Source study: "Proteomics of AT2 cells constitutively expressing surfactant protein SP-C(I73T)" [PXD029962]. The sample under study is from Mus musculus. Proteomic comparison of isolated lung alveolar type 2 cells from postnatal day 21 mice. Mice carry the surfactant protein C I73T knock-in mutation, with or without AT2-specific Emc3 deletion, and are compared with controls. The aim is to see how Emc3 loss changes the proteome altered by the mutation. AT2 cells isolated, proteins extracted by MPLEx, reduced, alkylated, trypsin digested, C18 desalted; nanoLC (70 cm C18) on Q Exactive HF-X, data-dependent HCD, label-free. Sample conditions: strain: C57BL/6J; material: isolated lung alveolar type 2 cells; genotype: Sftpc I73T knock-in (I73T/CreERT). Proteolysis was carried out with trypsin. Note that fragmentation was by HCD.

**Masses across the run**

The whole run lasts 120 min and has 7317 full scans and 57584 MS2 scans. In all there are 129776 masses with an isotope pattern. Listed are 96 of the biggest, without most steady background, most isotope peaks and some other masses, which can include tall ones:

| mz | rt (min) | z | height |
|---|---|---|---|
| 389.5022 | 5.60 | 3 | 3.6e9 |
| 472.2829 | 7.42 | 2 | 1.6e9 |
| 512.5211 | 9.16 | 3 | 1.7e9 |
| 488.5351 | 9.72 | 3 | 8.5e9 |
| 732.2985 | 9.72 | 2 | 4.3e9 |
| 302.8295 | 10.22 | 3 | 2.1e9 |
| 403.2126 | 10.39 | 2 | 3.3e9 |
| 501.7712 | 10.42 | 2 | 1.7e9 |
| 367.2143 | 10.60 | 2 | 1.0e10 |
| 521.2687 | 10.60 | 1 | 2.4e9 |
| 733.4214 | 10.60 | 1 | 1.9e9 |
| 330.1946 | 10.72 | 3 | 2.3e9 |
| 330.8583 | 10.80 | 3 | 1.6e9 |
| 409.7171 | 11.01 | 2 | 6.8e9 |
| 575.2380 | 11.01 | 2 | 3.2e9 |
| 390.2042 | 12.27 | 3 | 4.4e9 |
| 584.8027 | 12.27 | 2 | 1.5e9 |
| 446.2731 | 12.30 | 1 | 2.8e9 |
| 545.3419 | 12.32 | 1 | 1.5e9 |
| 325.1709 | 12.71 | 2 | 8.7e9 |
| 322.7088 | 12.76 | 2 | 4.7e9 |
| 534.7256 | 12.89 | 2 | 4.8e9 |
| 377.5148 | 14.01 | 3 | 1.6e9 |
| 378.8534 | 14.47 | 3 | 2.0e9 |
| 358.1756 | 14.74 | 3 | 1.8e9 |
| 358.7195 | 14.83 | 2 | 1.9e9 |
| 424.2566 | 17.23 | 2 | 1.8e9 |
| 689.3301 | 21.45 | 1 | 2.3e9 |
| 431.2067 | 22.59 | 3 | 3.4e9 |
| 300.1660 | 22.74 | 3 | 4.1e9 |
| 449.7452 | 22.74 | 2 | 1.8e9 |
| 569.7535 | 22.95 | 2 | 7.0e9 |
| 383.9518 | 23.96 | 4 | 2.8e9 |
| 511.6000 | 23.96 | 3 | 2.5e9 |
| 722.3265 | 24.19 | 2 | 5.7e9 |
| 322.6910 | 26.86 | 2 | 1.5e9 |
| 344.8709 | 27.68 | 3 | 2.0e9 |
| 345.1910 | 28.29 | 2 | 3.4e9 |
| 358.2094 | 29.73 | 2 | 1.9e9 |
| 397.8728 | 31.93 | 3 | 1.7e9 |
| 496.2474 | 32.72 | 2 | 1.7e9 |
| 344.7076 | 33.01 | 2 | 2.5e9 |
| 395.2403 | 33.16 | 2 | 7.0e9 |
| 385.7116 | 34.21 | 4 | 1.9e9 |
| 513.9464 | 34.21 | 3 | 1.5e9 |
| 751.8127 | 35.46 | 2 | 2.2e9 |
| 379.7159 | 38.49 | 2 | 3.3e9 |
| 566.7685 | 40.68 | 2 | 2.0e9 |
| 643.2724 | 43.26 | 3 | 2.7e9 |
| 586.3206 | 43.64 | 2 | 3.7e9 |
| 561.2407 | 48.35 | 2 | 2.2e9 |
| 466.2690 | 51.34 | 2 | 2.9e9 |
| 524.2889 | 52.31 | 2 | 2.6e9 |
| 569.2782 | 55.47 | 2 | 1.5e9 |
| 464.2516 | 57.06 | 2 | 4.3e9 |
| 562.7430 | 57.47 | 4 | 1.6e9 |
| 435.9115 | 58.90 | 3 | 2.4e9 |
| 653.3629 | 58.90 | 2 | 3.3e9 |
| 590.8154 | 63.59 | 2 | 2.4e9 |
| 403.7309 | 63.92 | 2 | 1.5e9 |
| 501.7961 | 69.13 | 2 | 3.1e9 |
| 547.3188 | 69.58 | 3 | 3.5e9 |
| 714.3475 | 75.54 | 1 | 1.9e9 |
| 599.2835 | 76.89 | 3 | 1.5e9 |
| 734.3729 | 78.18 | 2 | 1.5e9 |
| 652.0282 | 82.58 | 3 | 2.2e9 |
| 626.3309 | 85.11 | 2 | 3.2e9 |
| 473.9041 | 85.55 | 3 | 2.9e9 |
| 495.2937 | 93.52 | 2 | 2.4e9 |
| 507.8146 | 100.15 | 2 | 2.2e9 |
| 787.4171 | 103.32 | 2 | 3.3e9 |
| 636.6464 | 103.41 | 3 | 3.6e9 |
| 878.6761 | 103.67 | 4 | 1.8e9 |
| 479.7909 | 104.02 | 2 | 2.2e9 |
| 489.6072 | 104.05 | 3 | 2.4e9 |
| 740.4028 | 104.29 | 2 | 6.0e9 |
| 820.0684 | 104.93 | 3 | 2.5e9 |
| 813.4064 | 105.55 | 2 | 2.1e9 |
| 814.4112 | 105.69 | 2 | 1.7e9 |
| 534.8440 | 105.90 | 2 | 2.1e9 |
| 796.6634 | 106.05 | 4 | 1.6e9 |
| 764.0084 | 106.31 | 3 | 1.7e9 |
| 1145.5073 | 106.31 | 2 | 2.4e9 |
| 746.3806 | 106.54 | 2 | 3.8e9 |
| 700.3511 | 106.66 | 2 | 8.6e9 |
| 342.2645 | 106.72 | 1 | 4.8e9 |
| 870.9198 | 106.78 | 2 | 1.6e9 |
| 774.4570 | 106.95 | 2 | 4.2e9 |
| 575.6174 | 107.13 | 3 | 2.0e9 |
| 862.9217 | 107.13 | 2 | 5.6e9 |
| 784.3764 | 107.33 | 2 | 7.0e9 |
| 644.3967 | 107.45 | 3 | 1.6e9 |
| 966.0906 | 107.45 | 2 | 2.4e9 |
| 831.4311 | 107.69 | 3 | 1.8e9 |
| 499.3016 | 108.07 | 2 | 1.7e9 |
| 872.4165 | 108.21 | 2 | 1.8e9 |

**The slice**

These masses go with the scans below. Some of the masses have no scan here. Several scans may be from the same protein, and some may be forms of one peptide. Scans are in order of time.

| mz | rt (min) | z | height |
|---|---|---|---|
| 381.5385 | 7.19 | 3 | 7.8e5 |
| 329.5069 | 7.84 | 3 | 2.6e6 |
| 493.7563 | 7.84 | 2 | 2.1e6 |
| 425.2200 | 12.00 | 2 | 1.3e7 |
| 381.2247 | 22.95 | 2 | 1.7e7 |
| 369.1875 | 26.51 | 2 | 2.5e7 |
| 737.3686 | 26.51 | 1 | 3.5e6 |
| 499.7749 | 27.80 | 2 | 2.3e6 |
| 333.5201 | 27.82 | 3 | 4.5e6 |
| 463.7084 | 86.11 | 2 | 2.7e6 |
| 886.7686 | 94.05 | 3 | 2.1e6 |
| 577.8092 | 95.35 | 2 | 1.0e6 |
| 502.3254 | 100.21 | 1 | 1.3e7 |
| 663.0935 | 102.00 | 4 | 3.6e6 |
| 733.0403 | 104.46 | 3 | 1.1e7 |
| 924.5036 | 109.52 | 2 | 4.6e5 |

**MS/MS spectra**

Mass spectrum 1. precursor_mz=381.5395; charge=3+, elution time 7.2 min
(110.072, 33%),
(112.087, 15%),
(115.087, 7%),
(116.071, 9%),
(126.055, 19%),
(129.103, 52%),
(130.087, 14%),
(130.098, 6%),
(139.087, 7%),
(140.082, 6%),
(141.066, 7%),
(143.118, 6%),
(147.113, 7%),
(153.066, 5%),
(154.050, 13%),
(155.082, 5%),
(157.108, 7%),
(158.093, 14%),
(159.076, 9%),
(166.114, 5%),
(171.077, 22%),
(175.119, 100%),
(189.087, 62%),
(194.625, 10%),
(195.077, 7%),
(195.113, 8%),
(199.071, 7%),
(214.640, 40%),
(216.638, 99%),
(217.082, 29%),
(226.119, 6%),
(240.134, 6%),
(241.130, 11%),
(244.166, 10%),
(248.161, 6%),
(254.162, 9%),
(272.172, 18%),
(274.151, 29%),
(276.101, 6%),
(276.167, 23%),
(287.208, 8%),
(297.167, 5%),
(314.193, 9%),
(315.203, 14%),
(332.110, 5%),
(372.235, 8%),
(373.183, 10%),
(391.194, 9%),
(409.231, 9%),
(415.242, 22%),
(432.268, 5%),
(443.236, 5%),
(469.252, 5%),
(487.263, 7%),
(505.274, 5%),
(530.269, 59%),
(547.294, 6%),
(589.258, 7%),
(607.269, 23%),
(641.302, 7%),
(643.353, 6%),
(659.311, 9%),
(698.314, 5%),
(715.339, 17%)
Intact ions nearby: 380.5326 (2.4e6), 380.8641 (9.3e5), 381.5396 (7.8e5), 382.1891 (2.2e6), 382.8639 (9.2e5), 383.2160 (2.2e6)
Peaks accounted for:
175.119 y1
166.114 y2^2+
214.640 y3^2+
158.093 b3^2+
715.339 b7
157.108 y1-H2O
314.193 y2-NH3
241.130 b2-NH3
297.167 b3-H2O
698.314 b7-NH3
112.087 imm(R-NH3)
Assignment: RTGTPSDPRR - 70%
Source protein: Catenin delta-1 (Ctnnd1, P30999), if the peptide is right

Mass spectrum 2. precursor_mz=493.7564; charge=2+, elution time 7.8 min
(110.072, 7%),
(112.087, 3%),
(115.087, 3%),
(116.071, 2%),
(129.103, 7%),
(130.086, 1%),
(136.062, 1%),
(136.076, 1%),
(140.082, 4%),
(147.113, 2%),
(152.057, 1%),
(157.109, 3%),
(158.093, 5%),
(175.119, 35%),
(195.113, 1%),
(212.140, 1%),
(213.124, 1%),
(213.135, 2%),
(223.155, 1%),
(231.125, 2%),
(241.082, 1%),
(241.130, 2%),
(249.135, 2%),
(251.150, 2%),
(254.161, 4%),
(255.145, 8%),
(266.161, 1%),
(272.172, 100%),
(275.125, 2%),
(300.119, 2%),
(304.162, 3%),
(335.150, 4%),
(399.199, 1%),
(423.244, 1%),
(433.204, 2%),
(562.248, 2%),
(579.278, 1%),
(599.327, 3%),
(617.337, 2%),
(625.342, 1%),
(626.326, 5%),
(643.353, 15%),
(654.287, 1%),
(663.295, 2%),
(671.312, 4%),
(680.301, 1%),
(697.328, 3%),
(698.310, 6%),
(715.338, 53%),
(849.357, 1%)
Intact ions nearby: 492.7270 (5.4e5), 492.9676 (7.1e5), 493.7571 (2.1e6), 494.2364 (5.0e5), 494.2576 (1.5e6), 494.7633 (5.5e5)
Peaks accounted for:
175.119 y1
272.172 y2
715.338 b7
157.109 y1-H2O
158.093 y1-NH3
254.161 y2-H2O
255.145 y2-NH3
241.130 b2-NH3
399.199 b4-NH3
697.328 b7-H2O
698.310 b7-NH3
300.119 int. PSD
112.087 imm(R-NH3)
Assignment: RTGTPSDPR - 85%
Source protein: Catenin delta-1 (Ctnnd1, P30999)
Probable co-eluting peptide: KHHLDGETEEER [z=3] - b2 266.161, y2 304.162, y3 433.204, y4 562.248, y5 663.295, y7 849.357

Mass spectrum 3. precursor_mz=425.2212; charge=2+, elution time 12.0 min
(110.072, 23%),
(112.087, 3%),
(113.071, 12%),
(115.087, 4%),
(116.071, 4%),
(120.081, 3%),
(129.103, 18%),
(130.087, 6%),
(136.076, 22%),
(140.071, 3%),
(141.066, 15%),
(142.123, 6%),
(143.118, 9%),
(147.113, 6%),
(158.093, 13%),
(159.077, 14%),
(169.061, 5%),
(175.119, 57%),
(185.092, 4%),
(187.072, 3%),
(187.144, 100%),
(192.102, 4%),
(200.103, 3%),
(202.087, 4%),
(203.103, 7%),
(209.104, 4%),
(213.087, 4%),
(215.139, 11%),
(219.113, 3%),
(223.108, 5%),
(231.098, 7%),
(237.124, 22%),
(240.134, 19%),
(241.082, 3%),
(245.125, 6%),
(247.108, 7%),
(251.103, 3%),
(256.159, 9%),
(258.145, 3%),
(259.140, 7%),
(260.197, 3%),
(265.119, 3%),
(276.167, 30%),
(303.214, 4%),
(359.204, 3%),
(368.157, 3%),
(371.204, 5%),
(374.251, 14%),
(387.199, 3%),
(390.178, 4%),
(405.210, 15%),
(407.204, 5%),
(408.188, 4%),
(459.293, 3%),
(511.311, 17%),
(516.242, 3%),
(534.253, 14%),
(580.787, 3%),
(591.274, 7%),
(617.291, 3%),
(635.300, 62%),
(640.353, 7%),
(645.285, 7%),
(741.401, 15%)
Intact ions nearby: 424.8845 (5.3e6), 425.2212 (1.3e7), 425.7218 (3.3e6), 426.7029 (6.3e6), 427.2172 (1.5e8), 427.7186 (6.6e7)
Peaks accounted for:
175.119 y1
276.167 y2
405.210 y3
534.253 y4
635.300 y5
215.139 b2
158.093 y1-NH3
259.140 y2-NH3
387.199 y3-H2O
516.242 y4-H2O
617.291 y5-H2O
187.144 a2
203.103 int. TE-CO
213.087 int. TE-H2O
231.098 int. TE
112.087 imm(R-NH3)
Assignment: TLTEETR - 99%
Source protein: ATPase family AAA domain-containing protein 3A (Atad3a, Q925I1)

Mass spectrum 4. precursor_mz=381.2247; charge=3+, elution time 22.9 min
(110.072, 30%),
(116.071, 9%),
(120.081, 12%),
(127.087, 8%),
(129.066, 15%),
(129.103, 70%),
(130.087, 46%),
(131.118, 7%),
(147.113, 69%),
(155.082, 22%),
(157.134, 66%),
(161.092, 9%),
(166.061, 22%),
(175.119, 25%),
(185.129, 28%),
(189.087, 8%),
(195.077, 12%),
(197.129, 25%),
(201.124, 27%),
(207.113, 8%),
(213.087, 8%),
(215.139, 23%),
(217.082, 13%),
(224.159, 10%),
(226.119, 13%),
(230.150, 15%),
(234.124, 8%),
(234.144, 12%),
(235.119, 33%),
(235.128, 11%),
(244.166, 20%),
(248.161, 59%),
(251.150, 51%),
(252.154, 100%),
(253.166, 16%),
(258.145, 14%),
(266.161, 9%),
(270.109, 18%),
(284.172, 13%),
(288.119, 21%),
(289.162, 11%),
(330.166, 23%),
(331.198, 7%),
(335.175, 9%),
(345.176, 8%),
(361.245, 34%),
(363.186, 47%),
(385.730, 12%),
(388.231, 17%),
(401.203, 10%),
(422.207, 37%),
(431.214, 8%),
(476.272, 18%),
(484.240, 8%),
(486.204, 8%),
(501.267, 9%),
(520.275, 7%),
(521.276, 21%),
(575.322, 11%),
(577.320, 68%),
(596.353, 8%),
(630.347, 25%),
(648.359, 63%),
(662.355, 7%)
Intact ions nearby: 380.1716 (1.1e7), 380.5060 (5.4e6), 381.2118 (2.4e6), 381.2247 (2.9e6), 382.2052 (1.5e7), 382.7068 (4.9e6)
Peaks accounted for:
147.113 y1
244.166 y2
258.145 b2
345.176 b3
129.103 y1-H2O
130.087 y1-NH3
230.150 a2
Assignment: EKSALIQQPK - 20%; alternatively QLLSNQPLTK - 5%
Source protein: Peptidyl-glycine alpha-amidating monooxygenase (Pam, P97467), if the peptide is right

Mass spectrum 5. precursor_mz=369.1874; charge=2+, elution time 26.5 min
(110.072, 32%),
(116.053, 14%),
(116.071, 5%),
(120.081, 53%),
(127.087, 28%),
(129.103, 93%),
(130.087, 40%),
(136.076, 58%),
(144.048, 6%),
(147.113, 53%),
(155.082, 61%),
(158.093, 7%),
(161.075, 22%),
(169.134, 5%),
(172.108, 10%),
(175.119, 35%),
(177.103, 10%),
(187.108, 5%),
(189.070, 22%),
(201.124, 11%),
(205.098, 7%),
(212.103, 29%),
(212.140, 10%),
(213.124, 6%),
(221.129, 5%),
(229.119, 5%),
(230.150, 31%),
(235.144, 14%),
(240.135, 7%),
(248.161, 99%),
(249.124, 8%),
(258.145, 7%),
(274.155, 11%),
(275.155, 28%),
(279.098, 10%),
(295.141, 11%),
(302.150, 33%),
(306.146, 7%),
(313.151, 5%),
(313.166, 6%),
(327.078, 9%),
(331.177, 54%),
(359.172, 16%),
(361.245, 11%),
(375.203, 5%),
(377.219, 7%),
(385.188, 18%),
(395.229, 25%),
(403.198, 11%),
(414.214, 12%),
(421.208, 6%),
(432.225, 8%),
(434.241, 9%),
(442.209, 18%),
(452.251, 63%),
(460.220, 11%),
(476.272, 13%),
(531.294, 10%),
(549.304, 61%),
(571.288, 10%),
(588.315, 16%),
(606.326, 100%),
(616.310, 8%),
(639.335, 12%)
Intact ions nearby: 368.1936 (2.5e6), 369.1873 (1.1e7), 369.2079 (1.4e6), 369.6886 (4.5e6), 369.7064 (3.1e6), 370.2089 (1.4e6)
Peaks accounted for:
147.113 y1
248.161 y2
395.229 y3
452.251 y4
549.304 y5
275.155 y5^2+
606.326 y6
189.070 b2
129.103 y1-H2O
130.087 y1-NH3
230.150 y2-H2O
377.219 y3-H2O
434.241 y4-H2O
531.294 y5-H2O
588.315 y6-H2O
161.075 a2
127.087 int. GP-CO
155.082 int. GP
177.103 int. GF-CO
205.098 int. GF
212.103 int. GPG
221.129 int. FT-CO
249.124 int. FT
302.150 int. PGF
306.146 int. GFT
359.172 int. GPGF
403.198 int. PGFT
120.081 imm(F)
Assignment: MGPGFTK - 99%
Source protein: Prostaglandin G/H synthase 1 (Ptgs1, P22437)

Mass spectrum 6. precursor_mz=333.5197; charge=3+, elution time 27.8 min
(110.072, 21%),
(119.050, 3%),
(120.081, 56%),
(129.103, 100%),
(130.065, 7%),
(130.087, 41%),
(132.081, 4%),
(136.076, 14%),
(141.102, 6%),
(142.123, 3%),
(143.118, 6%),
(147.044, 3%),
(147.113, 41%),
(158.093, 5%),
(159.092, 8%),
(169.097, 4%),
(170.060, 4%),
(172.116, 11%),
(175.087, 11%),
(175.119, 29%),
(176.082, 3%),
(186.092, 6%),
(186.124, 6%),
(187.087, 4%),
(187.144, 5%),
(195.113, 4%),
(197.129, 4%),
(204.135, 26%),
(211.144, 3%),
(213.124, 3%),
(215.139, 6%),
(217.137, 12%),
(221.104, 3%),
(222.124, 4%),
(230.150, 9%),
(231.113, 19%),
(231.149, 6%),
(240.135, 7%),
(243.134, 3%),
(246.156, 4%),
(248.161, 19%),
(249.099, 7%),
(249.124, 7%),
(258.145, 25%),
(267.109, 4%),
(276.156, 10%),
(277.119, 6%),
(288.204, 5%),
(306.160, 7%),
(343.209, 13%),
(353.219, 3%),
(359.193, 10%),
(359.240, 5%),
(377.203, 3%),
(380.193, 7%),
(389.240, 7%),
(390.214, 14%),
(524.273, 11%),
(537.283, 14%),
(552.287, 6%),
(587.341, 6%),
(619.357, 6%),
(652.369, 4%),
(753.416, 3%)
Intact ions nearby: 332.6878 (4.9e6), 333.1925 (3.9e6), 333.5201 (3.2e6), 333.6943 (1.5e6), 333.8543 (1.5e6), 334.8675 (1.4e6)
Peaks accounted for:
147.113 y1
248.161 y2
377.203 y3
524.273 y4
652.369 y5
753.416 y6
129.103 y1-H2O
130.087 y1-NH3
230.150 y2-H2O
359.193 y3-H2O
217.137 a2
120.081 imm(F)
Assignment: MLTKFETK as its M+1 isotope - 90%; alternatively LEHYLPAR - 10%

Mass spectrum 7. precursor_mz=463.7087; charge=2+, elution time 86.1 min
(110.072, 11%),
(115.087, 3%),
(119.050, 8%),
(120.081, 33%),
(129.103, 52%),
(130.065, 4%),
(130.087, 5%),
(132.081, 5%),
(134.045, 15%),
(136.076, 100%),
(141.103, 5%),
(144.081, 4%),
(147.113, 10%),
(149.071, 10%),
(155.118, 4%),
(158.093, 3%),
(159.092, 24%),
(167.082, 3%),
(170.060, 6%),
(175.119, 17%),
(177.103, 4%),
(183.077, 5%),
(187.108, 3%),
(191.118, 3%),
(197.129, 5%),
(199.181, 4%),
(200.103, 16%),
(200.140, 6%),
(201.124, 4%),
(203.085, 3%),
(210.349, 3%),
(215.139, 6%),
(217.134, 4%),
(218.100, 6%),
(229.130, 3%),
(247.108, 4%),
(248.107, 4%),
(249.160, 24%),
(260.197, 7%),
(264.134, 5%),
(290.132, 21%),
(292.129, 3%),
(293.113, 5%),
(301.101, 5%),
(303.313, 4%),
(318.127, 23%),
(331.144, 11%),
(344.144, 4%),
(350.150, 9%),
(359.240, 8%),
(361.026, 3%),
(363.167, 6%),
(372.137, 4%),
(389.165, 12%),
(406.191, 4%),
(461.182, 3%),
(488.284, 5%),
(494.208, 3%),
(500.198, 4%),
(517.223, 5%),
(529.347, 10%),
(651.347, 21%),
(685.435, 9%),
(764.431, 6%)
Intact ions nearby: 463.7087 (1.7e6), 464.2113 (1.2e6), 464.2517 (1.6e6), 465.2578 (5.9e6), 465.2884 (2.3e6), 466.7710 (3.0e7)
Peaks accounted for:
134.045 y1
318.127 b2
389.165 b3
517.223 b4
500.198 b4-NH3
290.132 a2
331.144 int. MAQ
363.167 int. AQY
494.208 int. MAQY
136.076 imm(Y)
159.092 imm(W)
Assignment: WMAQYID - 95%
Source protein: Small COPII coat GTPase SAR1B (Sar1b, Q9CQC9)
Probable co-eluting peptide: YLYEIAR [z=2] - y1 175.119, y3 359.240, y4 488.284, y5 651.347, y6 764.431

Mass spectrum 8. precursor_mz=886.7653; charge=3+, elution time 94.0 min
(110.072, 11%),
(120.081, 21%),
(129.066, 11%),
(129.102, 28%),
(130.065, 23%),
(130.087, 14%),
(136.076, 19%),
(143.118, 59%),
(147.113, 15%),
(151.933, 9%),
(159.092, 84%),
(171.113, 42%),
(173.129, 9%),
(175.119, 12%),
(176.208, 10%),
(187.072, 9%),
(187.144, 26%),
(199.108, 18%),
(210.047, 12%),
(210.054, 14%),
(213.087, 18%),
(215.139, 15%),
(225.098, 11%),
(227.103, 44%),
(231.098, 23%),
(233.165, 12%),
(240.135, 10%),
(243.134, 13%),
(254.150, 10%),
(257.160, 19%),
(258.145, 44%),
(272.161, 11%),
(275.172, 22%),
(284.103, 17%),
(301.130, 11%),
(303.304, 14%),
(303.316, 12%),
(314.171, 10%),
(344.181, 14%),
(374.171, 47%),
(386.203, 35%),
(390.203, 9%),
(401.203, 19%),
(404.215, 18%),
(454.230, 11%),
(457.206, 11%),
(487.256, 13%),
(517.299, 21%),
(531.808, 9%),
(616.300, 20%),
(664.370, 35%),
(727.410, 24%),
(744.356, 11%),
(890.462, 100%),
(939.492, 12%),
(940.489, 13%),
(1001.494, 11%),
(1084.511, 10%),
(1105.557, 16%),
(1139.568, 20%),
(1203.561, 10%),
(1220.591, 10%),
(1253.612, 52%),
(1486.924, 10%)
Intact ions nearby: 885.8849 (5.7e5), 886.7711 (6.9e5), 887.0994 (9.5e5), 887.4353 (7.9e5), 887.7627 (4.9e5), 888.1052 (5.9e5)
Peaks accounted for:
147.113 y1
275.172 y2
404.215 y3
517.299 y4
664.370 y5
890.462 y7
1105.557 y9
171.113 b2
272.161 b3
401.203 b4
727.410 b7
939.492 b9
1139.568 b11
1253.612 b12
129.102 y1-H2O
130.087 y1-NH3
257.160 y2-H2O
258.145 y2-NH3
386.203 y3-H2O
1001.494 y8-NH3
254.150 b3-H2O
143.118 a2
187.072 int. DA
199.108 int. PE-CO
213.087 int. PD
215.139 int. EL-CO
227.103 int. PE
231.098 int. TE
243.134 int. EL
301.130 int. NW
344.181 int. TEL
374.171 int. PEF
390.203 int. EFL
487.256 int. PEFL
616.300 int. PEFLE
744.356 int. PEFLEQ
120.081 imm(F)
159.092 imm(W)
940.489 b9 13C
Assignment: AVTELGRPDAENWNSQPEFLEQK - 99%
Source protein: Histocompatibility 2, class II antigen E beta (H2-Eb1, A0A498U6I0)

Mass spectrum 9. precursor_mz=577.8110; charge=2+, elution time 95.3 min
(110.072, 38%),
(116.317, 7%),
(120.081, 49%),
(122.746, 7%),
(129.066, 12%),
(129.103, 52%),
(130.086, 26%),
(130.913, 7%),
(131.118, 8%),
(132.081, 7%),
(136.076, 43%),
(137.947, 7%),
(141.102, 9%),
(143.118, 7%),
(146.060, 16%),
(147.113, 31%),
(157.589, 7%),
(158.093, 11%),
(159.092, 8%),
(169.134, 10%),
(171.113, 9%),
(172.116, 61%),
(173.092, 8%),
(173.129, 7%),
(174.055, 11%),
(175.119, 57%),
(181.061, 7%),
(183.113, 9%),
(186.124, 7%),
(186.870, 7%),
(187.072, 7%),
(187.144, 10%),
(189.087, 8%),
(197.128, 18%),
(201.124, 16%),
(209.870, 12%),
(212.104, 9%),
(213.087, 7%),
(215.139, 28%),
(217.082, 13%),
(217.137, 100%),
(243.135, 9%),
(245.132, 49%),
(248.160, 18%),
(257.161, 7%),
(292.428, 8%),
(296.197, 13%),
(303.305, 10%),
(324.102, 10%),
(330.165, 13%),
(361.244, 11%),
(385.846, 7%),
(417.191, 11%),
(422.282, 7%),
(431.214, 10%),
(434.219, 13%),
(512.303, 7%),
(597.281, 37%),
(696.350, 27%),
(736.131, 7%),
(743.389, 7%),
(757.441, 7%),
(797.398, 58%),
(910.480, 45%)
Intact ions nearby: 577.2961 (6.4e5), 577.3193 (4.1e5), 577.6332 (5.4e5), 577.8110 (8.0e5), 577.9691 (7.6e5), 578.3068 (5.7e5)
Peaks accounted for:
175.119 y1
434.219 y3
597.281 y4
696.350 y5
797.398 y6
910.480 y7
245.132 b2
158.093 y1-NH3
257.161 y2-NH3
417.191 y3-NH3
217.137 a2
136.076 imm(Y)
Assignment: MLLTVYC[Carbamidomethyl]VR - 98%
Source protein: Protein DDI1 homolog 2 (Ddi2, A2ADY9) (or a close relative)

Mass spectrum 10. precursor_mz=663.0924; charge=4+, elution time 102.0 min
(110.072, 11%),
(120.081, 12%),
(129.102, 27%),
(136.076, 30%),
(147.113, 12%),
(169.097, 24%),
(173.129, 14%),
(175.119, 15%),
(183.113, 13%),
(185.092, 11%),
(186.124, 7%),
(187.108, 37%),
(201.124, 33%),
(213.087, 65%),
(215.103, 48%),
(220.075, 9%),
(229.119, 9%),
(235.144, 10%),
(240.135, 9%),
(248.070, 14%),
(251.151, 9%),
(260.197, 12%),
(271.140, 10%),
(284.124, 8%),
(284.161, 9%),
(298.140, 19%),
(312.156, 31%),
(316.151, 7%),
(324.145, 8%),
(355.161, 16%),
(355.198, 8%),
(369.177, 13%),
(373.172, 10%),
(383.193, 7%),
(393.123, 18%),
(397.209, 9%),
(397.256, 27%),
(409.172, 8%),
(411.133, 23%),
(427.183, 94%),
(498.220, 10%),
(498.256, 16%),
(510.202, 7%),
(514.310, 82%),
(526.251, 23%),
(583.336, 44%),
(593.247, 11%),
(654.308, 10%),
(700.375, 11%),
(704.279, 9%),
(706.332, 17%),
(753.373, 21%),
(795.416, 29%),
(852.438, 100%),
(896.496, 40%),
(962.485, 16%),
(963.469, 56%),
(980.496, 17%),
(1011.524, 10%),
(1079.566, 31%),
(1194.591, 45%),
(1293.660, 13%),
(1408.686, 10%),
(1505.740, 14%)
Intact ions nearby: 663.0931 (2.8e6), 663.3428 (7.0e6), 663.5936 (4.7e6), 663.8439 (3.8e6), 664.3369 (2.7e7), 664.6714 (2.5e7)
Peaks accounted for:
175.119 y1
514.310 y4
700.375 y6
896.496 y8
1011.524 y9
248.070 b2
411.133 b3
510.202 b4
393.123 b3-H2O
220.075 a2
120.081 imm(F)
136.076 imm(Y)
Assignment: C[Carbamidomethyl]SYVVTNGLGVNVFKDPVADPNKR - 90%
Source protein: Nicotinamide phosphoribosyltransferase (Nampt, Q99KQ4)

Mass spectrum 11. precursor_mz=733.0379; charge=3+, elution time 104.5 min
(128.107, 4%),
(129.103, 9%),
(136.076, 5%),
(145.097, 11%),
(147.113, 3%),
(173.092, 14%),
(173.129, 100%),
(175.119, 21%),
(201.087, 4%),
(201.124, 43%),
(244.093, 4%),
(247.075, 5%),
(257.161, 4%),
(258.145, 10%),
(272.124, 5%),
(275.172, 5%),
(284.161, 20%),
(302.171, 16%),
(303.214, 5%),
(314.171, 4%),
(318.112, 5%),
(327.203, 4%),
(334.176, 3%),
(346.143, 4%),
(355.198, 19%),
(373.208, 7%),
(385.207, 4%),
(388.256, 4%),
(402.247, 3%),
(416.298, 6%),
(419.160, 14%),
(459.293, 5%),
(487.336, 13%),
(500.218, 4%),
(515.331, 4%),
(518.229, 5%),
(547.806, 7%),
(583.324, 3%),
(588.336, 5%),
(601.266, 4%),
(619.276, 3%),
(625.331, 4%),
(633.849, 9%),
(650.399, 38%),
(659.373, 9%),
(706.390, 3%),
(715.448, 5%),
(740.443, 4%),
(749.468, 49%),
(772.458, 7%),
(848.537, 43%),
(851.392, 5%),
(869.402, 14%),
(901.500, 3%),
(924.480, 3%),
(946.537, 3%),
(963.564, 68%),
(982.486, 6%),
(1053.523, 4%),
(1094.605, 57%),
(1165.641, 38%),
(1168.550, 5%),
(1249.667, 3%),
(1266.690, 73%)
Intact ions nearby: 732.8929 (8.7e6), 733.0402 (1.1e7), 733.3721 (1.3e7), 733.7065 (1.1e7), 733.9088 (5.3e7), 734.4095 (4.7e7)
Peaks accounted for:
147.113 y1
275.172 y2
388.256 y3
459.293 y4
588.336 y5
659.373 y6
772.458 y7
901.500 y8
869.402 b7
982.486 b8
1053.523 b9
1168.550 b10
129.103 y1-H2O
257.161 y2-H2O
258.145 y2-NH3
851.392 b7-H2O
Assignment: EDIRPEEIADQELAEAIQK - 90%
Source protein: Protein DDI1 homolog 2 (Ddi2, A2ADY9)

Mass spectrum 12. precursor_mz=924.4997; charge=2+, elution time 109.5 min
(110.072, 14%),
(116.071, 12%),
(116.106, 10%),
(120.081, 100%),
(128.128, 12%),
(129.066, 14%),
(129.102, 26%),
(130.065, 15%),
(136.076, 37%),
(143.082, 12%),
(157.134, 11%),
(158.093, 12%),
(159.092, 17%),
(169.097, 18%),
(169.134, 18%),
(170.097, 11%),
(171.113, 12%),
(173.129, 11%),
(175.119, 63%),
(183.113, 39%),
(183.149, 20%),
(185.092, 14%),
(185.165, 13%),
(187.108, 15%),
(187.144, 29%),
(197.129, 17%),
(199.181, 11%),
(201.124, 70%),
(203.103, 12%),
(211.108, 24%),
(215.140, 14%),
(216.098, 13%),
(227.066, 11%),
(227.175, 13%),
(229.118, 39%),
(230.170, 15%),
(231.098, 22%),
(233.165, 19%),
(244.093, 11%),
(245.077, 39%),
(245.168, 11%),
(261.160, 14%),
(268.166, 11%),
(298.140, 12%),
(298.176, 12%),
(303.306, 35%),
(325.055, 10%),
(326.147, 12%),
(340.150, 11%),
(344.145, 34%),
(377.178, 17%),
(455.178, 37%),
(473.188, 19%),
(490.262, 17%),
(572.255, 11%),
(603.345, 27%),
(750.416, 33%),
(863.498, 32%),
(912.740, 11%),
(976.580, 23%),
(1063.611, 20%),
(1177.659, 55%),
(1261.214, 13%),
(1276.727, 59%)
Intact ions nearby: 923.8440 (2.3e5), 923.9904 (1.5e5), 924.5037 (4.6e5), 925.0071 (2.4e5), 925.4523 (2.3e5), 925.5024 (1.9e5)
Peaks accounted for:
175.119 y1
377.178 y3
490.262 y4
603.345 y5
750.416 y6
863.498 y7
976.580 y8
1063.611 y9
1177.659 y10
1276.727 y11
229.118 b2
473.188 b4
572.255 b5
158.093 y1-NH3
211.108 b2-H2O
340.150 b3-H2O
455.178 b4-H2O
201.124 a2
199.181 int. IL-CO
227.066 int. ED-H2O
227.175 int. IL
233.165 int. LF-CO
245.077 int. ED
261.160 int. LF
344.145 int. VED
120.081 imm(F)
Assignment: EVEDVVNSILFLLSDR - 90%
Source protein: Carbonyl reductase [NADPH] 2 (Cbr2, P08074)

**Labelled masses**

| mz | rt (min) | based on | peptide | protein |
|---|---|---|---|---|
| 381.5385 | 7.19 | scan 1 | RTGTPSDPRR (uncertain) | Ctnnd1, if the peptide is right |
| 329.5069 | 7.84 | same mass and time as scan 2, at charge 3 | RTGTPSDPR | Ctnnd1 |
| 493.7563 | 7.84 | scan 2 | RTGTPSDPR | Ctnnd1 |
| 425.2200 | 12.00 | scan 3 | TLTEETR | Atad3a |
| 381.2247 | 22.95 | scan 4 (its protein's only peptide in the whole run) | EKSALIQQPK (only a guess) | Pam, if the peptide is right (rests on one peptide) |
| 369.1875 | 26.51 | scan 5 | MGPGFTK | Ptgs1 |
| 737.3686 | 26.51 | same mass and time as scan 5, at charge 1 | MGPGFTK | Ptgs1 |
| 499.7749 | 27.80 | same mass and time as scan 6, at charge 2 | MLTKFETK as its M+1 isotope | - |
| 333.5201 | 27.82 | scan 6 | MLTKFETK as its M+1 isotope | - |
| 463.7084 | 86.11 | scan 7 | WMAQYID | Sar1b |
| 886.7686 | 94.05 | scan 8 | AVTELGRPDAENWNSQPEFLEQK | H2-Eb1 |
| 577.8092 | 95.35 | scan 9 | MLLTVYC[Carbamidomethyl]VR | Ddi2 (or a close relative) |
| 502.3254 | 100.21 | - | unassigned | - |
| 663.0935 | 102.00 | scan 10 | C[Carbamidomethyl]SYVVTNGLGVNVFKDPVADPNKR | Nampt |
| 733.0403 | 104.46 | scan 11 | EDIRPEEIADQELAEAIQK | Ddi2 |
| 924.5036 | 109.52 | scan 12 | EVEDVVNSILFLLSDR | Cbr2 |

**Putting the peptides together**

- Scans 9 and 11: 2 peptides of Protein DDI1 homolog 2 (Ddi2, A2ADY9). These scans cover residues 1-9 and 371-389 of its 399 residues. 1 of the peptides could also come from a close relative.